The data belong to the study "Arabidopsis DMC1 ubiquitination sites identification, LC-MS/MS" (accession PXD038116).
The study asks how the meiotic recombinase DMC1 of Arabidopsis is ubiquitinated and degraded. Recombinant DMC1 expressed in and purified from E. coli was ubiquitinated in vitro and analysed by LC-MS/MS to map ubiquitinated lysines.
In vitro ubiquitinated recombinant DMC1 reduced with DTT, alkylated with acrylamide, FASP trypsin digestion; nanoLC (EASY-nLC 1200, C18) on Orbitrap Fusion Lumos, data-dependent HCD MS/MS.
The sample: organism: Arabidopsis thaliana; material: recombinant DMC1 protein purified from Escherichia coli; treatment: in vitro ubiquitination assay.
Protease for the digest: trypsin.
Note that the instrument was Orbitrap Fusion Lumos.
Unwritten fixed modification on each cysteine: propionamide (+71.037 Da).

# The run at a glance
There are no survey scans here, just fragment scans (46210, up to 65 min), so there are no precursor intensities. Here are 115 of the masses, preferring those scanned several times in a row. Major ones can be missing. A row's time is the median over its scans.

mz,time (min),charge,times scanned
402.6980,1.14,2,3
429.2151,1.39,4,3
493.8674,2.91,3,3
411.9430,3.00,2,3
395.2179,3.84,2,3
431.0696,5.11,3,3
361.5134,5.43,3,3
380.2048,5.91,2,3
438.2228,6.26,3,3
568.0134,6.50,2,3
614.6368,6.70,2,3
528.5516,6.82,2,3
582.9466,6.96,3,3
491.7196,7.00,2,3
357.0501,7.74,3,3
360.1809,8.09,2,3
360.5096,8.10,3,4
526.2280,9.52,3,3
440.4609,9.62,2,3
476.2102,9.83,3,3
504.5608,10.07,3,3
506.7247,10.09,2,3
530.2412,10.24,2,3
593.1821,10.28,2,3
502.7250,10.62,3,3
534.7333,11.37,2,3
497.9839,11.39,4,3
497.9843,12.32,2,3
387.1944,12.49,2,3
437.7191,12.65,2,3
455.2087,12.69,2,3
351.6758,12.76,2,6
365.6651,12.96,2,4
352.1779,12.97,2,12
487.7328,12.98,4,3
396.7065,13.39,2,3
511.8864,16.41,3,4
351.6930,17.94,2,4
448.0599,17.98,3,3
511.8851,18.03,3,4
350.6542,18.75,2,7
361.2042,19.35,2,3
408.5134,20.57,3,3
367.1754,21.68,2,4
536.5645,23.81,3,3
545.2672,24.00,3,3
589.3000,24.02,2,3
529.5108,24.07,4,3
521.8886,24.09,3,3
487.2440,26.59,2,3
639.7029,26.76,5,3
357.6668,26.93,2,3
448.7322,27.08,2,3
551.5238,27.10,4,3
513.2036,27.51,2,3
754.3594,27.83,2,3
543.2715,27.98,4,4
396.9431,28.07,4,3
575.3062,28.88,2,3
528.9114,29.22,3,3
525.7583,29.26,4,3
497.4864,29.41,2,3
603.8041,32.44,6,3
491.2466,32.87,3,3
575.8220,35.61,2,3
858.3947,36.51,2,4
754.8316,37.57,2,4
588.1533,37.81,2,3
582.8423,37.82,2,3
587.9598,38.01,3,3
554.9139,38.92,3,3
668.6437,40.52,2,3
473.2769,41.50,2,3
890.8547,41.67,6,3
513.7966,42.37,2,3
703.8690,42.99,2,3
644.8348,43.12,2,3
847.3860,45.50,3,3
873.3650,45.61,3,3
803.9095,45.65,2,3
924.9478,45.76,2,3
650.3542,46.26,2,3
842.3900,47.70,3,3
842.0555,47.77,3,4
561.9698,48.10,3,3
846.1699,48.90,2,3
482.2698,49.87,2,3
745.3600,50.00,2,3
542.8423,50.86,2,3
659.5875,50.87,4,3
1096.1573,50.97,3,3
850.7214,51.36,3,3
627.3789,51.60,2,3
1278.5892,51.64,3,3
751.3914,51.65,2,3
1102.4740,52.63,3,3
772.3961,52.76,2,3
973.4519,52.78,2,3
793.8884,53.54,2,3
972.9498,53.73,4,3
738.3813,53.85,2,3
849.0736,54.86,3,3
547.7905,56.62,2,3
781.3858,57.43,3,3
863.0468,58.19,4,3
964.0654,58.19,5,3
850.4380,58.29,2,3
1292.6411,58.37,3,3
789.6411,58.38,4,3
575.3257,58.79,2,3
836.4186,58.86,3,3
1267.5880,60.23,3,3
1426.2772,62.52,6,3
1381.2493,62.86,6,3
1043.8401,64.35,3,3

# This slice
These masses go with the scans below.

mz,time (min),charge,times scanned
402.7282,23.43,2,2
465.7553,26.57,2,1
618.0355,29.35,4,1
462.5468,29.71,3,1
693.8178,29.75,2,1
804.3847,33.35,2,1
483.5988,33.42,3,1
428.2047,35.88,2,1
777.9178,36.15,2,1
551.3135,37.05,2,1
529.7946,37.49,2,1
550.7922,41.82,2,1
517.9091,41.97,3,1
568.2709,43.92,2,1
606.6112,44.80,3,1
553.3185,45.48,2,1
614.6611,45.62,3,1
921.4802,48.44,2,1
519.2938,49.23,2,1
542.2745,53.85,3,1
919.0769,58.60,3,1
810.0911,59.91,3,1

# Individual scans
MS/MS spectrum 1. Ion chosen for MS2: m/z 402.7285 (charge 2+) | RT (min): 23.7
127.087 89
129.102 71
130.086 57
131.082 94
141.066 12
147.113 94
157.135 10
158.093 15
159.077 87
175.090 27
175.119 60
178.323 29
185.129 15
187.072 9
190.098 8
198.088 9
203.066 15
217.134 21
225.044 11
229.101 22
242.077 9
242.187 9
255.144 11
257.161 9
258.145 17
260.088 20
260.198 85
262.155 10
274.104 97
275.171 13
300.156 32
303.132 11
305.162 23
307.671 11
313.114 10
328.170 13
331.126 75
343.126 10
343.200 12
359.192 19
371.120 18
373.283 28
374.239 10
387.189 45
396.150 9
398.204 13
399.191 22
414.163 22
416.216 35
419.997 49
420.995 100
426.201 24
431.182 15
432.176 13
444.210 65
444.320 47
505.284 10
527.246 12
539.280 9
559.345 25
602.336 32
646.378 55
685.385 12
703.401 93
Peak identities: 129.10 = y1-18, 130.09 = y1-17, 131.08 = a2, 141.07 = b2-18, 147.11 = y1, 159.08 = b2, 242.08 = int. GSD-18, 242.19 = y2-18, 260.09 = int. GSD, 260.20 = y2, 274.10 = int. SDA, 300.16 = int. DAL, 331.13 = int. GSDA, 343.13 = b4-18, 343.20 = y7-18^2, 373.28 = y3, 387.19 = int. SDAL, 414.16 = b5-18, 432.18 = b5, 444.32 = y4, 527.25 = b6-18, 559.35 = y5, 646.38 = y6, 685.39 = y7-18, 703.40 = y7
Candidates:
#1 TGSDALIK: high, 99%

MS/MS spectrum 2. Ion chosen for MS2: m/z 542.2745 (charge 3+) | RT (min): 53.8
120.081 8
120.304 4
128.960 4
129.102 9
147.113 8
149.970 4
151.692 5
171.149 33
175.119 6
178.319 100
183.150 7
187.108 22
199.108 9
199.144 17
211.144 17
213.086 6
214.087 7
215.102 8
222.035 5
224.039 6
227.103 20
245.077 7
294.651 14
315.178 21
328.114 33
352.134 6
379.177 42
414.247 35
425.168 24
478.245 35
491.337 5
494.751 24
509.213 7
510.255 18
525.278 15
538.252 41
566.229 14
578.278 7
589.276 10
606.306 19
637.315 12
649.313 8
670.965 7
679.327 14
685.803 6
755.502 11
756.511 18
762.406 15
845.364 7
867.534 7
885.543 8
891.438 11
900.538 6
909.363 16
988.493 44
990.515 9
Peak identities: 129.10 = y1-18, 147.11 = y1, 213.09 = b2, 328.11 = b3, 425.17 = b4, 494.75 = y8^2, 510.26 = a5, 538.25 = b5, 578.28 = y4, 637.32 = b6, 649.31 = y5, 679.33 = int. PEIAHM, 762.41 = y6, 891.44 = y7, 988.49 = y8
Candidates:
#1 PDDPLVPEIAHMYK: high, 99%

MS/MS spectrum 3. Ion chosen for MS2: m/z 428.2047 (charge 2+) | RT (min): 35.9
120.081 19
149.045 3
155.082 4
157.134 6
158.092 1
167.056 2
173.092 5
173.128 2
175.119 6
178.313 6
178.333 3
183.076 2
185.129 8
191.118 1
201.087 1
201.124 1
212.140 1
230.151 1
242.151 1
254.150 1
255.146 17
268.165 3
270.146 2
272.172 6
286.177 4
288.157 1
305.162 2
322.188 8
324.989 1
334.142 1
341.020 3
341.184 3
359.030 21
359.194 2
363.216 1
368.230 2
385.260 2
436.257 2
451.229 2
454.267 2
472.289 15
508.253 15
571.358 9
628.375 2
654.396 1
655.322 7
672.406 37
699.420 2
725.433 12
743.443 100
Peak identities: 120.08 = immonium F, 158.09 = y1-17, 173.09 = a2, 175.12 = y1, 183.08 = b2-18, 201.09 = b2, 305.16 = y2-17, 322.19 = y2, 451.23 = y3, 508.25 = y4, 655.32 = y5
Candidates:
#1 EAFGEFR: high, 99%

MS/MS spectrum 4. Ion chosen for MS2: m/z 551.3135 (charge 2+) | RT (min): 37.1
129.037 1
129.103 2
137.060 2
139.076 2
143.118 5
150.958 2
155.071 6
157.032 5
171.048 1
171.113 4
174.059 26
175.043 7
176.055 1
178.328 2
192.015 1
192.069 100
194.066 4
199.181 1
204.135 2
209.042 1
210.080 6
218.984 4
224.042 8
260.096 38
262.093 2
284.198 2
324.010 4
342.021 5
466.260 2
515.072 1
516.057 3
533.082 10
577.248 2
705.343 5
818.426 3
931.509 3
Peak identities: 129.10 = y1-18, 143.12 = a2, 171.11 = b2, 204.14 = y2, 284.20 = b3, 466.26 = y8^2, 577.25 = y5, 705.34 = y6, 818.43 = y7, 931.51 = y8
Candidates:
#1 AVLIKDEEGK: fairly high, 90%

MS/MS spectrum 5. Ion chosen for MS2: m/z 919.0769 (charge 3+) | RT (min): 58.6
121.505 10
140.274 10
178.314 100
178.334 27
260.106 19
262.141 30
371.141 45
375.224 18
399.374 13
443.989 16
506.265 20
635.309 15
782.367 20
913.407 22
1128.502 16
Peak identities: 260.11 = b2, 262.14 = y2, 371.14 = b3-17, 375.22 = y3, 506.27 = y4, 635.31 = y5, 782.37 = y6, 913.41 = precursor-17^3
Candidates:
#1 QMQLVEREENDEDEDLFEMIDK: fairly high, 90%

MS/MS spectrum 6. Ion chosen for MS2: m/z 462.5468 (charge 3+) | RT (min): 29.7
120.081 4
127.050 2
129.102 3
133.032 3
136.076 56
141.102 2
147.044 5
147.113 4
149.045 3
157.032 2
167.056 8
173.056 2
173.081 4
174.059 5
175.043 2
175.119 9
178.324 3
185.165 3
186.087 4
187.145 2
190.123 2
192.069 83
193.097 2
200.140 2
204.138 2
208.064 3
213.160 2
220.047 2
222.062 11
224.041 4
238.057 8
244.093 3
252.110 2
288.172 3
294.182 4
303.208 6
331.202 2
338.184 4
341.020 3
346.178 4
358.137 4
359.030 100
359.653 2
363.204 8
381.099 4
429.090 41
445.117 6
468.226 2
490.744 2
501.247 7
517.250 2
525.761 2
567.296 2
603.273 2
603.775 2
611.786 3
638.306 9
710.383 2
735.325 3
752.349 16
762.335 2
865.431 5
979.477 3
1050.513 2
Peak identities: 136.08 = immonium Y, 175.12 = y1, 193.10 = a2, 244.09 = int. GDA, 338.18 = y2, 358.14 = int. GDAN, 501.25 = y3, 517.25 = y8-17^2, 525.76 = y8^2, 603.27 = y10-17^2, 603.78 = y10-17^2 isotope, 611.79 = y10^2, 638.31 = y4, 735.33 = y5-17, 752.35 = y5, 865.43 = y6, 979.48 = y7, 1050.51 = y8
Candidates:
#1 YGDANINHYYR: high, 99%

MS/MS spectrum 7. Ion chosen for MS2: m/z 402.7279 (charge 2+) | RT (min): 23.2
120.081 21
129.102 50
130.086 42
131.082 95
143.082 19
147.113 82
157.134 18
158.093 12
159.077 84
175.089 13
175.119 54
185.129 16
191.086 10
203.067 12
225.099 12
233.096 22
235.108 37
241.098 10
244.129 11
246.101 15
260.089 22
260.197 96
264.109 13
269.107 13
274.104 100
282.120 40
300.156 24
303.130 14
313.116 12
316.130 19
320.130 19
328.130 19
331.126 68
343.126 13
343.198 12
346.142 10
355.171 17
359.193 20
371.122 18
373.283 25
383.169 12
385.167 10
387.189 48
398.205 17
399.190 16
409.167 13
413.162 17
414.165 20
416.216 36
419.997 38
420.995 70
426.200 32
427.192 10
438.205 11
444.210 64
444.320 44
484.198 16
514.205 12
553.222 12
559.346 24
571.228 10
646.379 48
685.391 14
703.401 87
The same precursor as scan 1. Shared peaks include that scan's b2, y1, y2, y3, y4, y5, y6 and y7.
Peak identities: 129.10 = y1-18, 130.09 = y1-17, 131.08 = a2, 147.11 = y1, 159.08 = b2, 260.09 = int. GSD, 260.20 = y2, 274.10 = int. SDA, 300.16 = int. DAL, 331.13 = int. GSDA, 343.13 = b4-18, 343.20 = y7-18^2, 373.28 = y3, 387.19 = int. SDAL, 414.17 = b5-18, 444.32 = y4, 559.35 = y5, 646.38 = y6, 685.39 = y7-18, 703.40 = y7
Candidates:
#1 TGSDALIK: high, 99%

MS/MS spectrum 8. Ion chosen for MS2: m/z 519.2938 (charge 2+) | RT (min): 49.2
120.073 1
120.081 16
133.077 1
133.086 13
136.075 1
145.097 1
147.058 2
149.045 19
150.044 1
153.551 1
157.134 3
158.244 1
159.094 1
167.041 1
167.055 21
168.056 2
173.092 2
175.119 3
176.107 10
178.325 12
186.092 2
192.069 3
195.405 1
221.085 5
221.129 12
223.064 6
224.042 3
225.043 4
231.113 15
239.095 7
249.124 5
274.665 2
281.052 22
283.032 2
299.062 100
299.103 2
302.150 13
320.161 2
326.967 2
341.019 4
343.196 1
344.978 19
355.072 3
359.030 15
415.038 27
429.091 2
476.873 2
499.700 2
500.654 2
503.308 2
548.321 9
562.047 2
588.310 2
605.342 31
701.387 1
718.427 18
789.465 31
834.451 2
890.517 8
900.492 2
Peak identities: 120.08 = immonium F, 136.08 = immonium Y, 175.12 = y1, 221.13 = a2, 231.11 = b2-18, 249.12 = b2, 274.67 = y4^2, 302.15 = b3-18, 320.16 = b3, 343.20 = int. TALG, 548.32 = y4, 588.31 = y5-17, 605.34 = y5, 718.43 = y6, 789.47 = y7, 890.52 = y8
Candidates:
#1 FTALGPYIR: high, 99%

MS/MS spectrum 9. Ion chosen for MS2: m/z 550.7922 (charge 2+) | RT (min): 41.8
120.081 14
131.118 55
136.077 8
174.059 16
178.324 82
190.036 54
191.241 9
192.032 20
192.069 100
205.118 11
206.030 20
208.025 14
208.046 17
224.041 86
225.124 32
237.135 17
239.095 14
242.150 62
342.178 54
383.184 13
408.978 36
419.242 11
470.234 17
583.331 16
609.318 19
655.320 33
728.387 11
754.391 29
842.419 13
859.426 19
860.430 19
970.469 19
Peak identities: 120.08 = immonium F, 205.12 = y2, 225.12 = b2-17, 242.15 = b2, 342.18 = y3, 470.23 = y4, 859.43 = y7, 860.43 = y7 isotope, 970.47 = y8-17
Candidates:
#1 LQEFLQHVS: high, 99%

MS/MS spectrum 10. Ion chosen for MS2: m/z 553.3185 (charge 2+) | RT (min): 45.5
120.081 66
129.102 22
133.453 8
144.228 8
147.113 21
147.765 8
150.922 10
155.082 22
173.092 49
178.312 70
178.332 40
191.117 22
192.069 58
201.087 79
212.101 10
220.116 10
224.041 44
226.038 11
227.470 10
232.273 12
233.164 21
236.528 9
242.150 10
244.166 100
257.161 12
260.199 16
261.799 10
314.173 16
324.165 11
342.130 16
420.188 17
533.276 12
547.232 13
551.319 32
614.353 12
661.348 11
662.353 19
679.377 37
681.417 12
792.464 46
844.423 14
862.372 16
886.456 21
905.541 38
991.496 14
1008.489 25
Peak identities: 129.10 = y1-18, 147.11 = y1, 173.09 = a2, 201.09 = b2, 260.20 = y2, 314.17 = b3, 420.19 = int. QYQ, 533.28 = int. LQYQ, 551.32 = y4, 662.35 = y5-17, 679.38 = y5, 792.46 = y6, 905.54 = y7
Candidates:
#1 AELLQYQLK: high, 99%

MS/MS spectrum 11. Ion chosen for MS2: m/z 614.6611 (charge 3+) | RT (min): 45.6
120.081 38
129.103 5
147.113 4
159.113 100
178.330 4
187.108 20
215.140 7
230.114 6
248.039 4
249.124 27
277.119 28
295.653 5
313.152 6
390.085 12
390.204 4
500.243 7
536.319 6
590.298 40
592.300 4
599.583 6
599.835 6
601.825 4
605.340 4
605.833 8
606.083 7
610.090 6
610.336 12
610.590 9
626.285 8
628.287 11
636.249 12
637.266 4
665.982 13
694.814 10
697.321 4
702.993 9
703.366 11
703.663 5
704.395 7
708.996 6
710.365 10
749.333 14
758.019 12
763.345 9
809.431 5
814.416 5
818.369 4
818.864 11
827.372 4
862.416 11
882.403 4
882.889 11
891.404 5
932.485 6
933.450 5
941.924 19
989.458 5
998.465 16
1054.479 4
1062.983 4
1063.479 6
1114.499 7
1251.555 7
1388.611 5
Peak identities: 129.10 = y1-18, 147.11 = y1, 295.65 = y5^2, 536.32 = b5, 590.30 = y5, 710.37 = b6, 809.43 = b7, 814.42 = y7-17, 932.49 = y8
Candidates:
#1 LAHTLCVTTQLPTNMK: fairly high, 85%

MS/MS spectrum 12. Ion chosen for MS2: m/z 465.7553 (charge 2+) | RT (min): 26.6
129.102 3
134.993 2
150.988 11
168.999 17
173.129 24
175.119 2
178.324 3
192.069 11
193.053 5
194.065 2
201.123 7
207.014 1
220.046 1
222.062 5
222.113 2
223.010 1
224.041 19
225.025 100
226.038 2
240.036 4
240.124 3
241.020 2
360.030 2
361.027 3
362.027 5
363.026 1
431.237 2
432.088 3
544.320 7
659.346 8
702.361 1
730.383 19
Peak identities: 173.13 = a2, 175.12 = y1, 201.12 = b2, 431.24 = y3, 544.32 = y4, 659.35 = y5, 730.38 = y6
Candidates:
#1 SLADIQQR: high, 99%

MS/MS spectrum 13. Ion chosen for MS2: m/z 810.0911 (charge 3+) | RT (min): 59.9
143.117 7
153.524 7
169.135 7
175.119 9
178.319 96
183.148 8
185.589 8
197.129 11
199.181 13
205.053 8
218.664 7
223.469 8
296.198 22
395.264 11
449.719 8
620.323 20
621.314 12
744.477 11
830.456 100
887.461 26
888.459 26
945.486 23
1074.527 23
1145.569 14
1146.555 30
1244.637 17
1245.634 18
Peak identities: 169.14 = int. PV-28, 175.12 = y1, 197.13 = int. PV, 199.18 = a2, 296.20 = int. PVV, 395.26 = int. PVVV, 620.32 = y5, 830.46 = y7, 887.46 = b8, 888.46 = b8 isotope, 945.49 = y8, 1074.53 = y9, 1145.57 = y10, 1244.64 = y11, 1245.63 = y11 isotope
Candidates:
#1 LLMEETGIPVVVAEDPLTCVAR with an M+2 precursor: fairly high, 90%

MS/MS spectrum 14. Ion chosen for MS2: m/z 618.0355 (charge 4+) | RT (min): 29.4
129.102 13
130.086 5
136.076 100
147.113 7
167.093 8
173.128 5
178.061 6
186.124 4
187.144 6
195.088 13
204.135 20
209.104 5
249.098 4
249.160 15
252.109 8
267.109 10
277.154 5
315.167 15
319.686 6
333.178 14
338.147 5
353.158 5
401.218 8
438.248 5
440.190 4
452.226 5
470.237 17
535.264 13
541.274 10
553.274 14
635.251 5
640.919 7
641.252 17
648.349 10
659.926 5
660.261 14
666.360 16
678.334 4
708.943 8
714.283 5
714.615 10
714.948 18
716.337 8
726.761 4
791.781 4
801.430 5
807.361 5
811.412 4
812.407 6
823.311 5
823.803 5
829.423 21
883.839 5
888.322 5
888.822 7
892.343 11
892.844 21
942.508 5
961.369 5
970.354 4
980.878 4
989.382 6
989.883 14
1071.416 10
Peak identities: no ion series assigned
Candidates: no confident match

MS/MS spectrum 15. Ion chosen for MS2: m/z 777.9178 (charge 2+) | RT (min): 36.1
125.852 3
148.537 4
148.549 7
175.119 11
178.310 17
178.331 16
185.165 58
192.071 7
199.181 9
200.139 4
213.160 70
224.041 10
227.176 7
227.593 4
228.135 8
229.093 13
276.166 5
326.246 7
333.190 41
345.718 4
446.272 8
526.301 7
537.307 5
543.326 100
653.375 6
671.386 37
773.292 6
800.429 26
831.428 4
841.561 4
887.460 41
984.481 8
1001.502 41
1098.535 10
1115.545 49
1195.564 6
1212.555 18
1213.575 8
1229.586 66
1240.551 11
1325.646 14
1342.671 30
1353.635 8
Peak identities: 175.12 = y1, 185.17 = a2, 199.18 = int. LL-28, 200.14 = int. LN-28, 213.16 = b2, 227.18 = int. LL, 228.14 = int. LN, 229.09 = int. NN, 276.17 = y2, 326.25 = b3, 333.19 = y3, 446.27 = y4, 526.30 = y5-17, 537.31 = b5-17, 543.33 = y5, 653.38 = y6-18, 671.39 = y6, 800.43 = y7, 887.46 = y8, 984.48 = y9-17, 1001.50 = y9, 1115.55 = y10, 1212.56 = y11-17, 1229.59 = y11, 1325.65 = y12-17, 1342.67 = y12
Candidates:
#1 VLLNNNSEQPIGTR: high, 99%

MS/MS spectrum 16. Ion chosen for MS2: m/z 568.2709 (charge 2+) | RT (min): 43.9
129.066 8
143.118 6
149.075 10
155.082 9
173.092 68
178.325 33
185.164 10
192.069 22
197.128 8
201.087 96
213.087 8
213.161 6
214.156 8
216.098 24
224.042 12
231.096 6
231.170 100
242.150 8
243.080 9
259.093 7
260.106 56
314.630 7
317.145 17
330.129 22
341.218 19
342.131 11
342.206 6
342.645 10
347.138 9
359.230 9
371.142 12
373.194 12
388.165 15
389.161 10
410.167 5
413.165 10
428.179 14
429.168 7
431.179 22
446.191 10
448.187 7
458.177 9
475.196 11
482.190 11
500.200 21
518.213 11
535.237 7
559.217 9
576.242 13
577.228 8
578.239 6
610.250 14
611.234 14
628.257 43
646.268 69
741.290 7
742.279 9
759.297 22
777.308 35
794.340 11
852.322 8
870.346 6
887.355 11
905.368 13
Peak identities: 173.09 = a2, 201.09 = b2, 213.09 = int. ET-18, 213.16 = y2-18, 214.16 = int. QL-28, 216.10 = int. SQ, 231.10 = int. ET, 231.17 = y2, 242.15 = int. QL, 259.09 = int. EE, 260.11 = int. QM, 317.15 = int. TSQ, 330.13 = b3, 341.22 = y3-18, 342.21 = y3-17, 347.14 = int. SQM, 359.23 = y3, 373.19 = int. MQL, 388.17 = int. QMQ, 413.17 = b4-18, 431.18 = b4, 446.19 = int. ETSQ, 448.19 = int. TSQM, 475.20 = int. SQMQ, 500.20 = b5-18, 518.21 = b5, 628.26 = b6-18, 646.27 = b6, 759.30 = b7-18, 777.31 = b7, 887.36 = b8-18, 905.37 = b8
Candidates:
#1 AEETSQMQLV: high, 99%

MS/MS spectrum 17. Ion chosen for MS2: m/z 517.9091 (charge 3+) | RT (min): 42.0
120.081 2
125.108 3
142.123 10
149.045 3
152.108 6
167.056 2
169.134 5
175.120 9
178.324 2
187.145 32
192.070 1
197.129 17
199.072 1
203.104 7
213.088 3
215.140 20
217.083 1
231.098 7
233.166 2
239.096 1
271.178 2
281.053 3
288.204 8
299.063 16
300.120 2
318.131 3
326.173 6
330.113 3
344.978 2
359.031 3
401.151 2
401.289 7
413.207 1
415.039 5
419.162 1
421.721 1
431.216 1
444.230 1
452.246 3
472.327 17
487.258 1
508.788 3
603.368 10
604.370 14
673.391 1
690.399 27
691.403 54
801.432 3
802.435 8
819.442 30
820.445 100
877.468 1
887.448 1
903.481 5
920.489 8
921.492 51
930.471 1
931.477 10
Peak identities: 120.08 = immonium F, 175.12 = y1, 233.17 = a2, 271.18 = y2-17, 288.20 = y2, 444.23 = y7^2, 887.45 = y7
Candidates:
#1 FIDSSDFDAHEIR: fairly high, 90%
Likely co-fragmented peptide: LTQSMAIIR/2 at m/z 516.80, with 215.14 = b2, 401.29 = y3, 472.33 = y4, 603.37 = y5, 690.40 = y6

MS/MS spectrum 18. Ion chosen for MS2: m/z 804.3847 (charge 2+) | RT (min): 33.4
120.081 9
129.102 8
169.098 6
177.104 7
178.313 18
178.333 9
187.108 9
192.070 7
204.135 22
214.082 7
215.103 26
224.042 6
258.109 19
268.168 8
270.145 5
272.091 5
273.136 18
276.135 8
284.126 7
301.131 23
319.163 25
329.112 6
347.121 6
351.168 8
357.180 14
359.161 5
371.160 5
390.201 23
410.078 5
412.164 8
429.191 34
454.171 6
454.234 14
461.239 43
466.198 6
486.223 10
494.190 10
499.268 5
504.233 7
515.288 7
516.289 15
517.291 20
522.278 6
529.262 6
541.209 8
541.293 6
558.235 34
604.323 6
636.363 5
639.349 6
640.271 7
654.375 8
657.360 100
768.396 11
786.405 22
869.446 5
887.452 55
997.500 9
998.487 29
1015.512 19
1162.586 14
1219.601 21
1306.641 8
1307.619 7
Peak identities: 120.08 = immonium F, 129.10 = y1-18, 187.11 = a2, 204.14 = y2, 215.10 = b2, 258.11 = int. AAD, 268.17 = int. PVA, 276.14 = int. FQ, 284.13 = b3-18, 319.16 = y3, 347.12 = int. DSSG, 357.18 = int. VAAD, 359.16 = int. QTE, 371.16 = b4-18, 390.20 = y4, 454.23 = int. PVAAD, 461.24 = y5, 639.35 = y7-18, 657.36 = y7, 768.40 = y8-18, 786.41 = y8, 869.45 = y9-18, 887.45 = y9, 997.50 = y10-18, 998.49 = y10-17, 1015.51 = y10, 1162.59 = y11, 1219.60 = y12, 1306.64 = y13
Candidates:
#1 VDSSGFQTEPVAADGK: high, 99%

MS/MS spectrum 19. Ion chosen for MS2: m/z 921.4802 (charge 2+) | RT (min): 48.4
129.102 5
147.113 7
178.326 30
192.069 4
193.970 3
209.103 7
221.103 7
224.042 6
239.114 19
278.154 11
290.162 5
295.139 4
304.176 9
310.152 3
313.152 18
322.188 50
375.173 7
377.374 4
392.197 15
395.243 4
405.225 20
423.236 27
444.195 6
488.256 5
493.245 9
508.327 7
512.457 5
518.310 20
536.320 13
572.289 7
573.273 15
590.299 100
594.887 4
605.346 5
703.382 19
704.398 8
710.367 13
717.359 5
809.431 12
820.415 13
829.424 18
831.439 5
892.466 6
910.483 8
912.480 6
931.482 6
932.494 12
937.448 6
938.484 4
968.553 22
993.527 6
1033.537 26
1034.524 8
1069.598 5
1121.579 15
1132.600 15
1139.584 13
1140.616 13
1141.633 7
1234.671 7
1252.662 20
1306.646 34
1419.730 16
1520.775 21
The same neutral mass as scan 11, in a different charge state, but 3 min later. Shared peaks include scan 11's b5, b6, b7, y1, y5 and y8.
Peak identities: 129.10 = y1-18, 147.11 = y1, 209.10 = int. AH, 221.10 = int. HT-18, 239.11 = int. HT, 278.15 = y2, 295.14 = int. PTN-18, 304.18 = b3-18, 310.15 = int. AHT, 313.15 = int. PTN, 322.19 = b3, 375.17 = y3-17, 392.20 = y3, 395.24 = a4, 405.23 = b4-18, 423.24 = b4, 444.20 = int. PTNM, 488.26 = int. TLCV, 493.25 = y4, 508.33 = a5, 518.31 = b5-18, 536.32 = b5, 572.29 = y5-18, 573.27 = y5-17, 590.30 = y5, 703.38 = y6, 710.37 = b6, 809.43 = b7, 820.42 = y14-18^2, 829.42 = y14^2, 831.44 = y7, 892.47 = b8-18, 910.48 = b8, 912.48 = precursor-18^2, 932.49 = y8, 993.53 = b9-18, 1033.54 = y9, 1121.58 = b10-18, 1132.60 = y10, 1139.58 = b10, 1234.67 = b11-18, 1252.66 = b11, 1306.65 = y11, 1419.73 = y12, 1520.78 = y13
Candidates:
#1 LAHTLCVTTQLPTNMK: fairly high, 90%

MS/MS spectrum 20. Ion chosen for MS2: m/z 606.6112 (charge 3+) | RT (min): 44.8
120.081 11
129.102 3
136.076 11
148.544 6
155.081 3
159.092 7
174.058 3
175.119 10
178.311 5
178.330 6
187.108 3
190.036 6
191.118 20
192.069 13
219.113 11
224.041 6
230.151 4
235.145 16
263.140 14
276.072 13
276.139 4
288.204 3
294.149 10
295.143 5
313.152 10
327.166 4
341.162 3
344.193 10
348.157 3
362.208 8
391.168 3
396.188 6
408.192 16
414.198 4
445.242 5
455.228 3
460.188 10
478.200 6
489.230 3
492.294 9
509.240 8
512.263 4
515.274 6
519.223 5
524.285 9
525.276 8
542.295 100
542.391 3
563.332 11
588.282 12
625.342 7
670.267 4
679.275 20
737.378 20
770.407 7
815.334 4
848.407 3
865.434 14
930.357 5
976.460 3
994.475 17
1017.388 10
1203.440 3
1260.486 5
Peak identities: 136.08 = immonium Y, 159.09 = immonium W, 175.12 = y1, 235.15 = a2, 263.14 = b2, 341.16 = int. PGW, 344.19 = b3-18, 362.21 = b3, 670.27 = y12-18^2, 679.28 = y12^2, 815.33 = y7, 930.36 = y8, 1017.39 = y9, 1260.49 = y11
Candidates:
#1 YVVVPGWSDDDDSAHR: high, 99%

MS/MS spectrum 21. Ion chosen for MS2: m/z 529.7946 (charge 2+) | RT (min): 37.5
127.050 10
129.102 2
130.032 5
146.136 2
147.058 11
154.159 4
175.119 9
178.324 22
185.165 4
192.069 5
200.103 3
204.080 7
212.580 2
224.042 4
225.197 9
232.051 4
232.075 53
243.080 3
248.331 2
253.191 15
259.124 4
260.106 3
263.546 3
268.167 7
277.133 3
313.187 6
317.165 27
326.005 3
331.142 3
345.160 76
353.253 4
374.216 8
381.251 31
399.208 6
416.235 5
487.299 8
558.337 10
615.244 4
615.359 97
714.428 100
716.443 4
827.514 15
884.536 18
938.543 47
Peak identities: 147.06 = a1, 175.12 = y1, 200.10 = int. AQ, 204.08 = a2, 232.08 = b2, 313.19 = int. IAQ, 317.17 = a3, 345.16 = b3, 374.22 = y3, 487.30 = y4, 558.34 = y5, 615.36 = y6, 714.43 = y7, 827.51 = y8, 884.54 = y9
Candidates:
#1 CGIVGAIAQR: high, 99%

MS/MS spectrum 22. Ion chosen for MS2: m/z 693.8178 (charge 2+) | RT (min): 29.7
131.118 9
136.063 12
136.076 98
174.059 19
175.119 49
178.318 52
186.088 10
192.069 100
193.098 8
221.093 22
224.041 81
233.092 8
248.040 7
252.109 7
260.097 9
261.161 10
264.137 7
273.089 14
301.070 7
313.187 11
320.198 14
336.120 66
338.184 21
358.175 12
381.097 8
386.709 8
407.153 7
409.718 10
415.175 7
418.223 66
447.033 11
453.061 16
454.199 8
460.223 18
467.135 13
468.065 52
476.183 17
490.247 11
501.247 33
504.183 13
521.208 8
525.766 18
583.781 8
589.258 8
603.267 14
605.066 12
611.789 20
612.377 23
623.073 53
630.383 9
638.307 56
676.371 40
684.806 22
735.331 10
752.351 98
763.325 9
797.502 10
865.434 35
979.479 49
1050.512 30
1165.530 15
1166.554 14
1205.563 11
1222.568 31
Peak identities: 136.08 = immonium Y, 175.12 = y1, 186.09 = int. AN, 193.10 = a2, 221.09 = b2, 252.11 = int. NH, 336.12 = b3, 338.18 = y2, 407.15 = b4, 415.18 = int. NHY, 490.25 = y7^2, 501.25 = y3, 521.21 = b5, 525.77 = y8^2, 603.27 = y10-17^2, 611.79 = y10^2, 638.31 = y4, 684.81 = precursor-17^2, 735.33 = y5-17, 752.35 = y5, 865.43 = y6, 979.48 = y7, 1050.51 = y8, 1165.53 = y9, 1222.57 = y10
Candidates:
#1 YGDANINHYYR with an M+1 precursor: high, 99%

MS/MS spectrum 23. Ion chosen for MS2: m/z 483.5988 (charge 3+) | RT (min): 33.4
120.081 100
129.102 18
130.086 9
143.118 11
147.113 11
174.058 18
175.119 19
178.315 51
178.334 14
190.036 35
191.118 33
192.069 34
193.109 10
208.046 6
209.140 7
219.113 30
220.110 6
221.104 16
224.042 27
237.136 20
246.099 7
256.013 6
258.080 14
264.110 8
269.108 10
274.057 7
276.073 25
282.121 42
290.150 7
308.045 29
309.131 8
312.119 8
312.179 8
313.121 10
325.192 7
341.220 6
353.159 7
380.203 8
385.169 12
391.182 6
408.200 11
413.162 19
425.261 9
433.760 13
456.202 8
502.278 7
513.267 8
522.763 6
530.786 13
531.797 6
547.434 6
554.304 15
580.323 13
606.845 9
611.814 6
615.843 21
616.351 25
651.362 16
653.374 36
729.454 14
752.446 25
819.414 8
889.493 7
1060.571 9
Peak identities: 120.08 = immonium F, 175.12 = y1, 191.12 = a2, 219.11 = b2, 290.15 = b3, 309.13 = int. GNH, 312.18 = y2, 408.20 = int. VGNH, 425.26 = y3, 502.28 = y8^2, 530.79 = y9^2, 554.30 = y4, 580.32 = y10^2, 606.85 = y11-18^2, 615.84 = y11^2, 651.36 = y12^2, 653.37 = y5, 752.45 = y6, 889.49 = y7, 1060.57 = y9
Candidates:
#1 FAAVGNHVVELHR: high, 99%

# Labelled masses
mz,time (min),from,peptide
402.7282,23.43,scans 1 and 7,TGSDALIK
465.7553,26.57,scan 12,SLADIQQR
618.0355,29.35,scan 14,unassigned
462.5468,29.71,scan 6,YGDANINHYYR
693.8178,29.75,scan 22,YGDANINHYYR with an M+1 precursor
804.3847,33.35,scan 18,VDSSGFQTEPVAADGK
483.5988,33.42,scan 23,FAAVGNHVVELHR
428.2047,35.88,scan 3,EAFGEFR
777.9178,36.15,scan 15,VLLNNNSEQPIGTR
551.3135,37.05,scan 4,AVLIKDEEGK
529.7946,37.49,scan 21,CGIVGAIAQR
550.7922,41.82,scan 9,LQEFLQHVS
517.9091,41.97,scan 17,FIDSSDFDAHEIR
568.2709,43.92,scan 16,AEETSQMQLV
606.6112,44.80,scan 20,YVVVPGWSDDDDSAHR
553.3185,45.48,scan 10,AELLQYQLK
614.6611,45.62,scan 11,LAHTLCVTTQLPTNMK
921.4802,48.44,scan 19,LAHTLCVTTQLPTNMK
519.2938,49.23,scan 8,FTALGPYIR
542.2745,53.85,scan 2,PDDPLVPEIAHMYK
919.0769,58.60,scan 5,QMQLVEREENDEDEDLFEMIDK
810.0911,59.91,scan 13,LLMEETGIPVVVAEDPLTCVAR with an M+2 precursor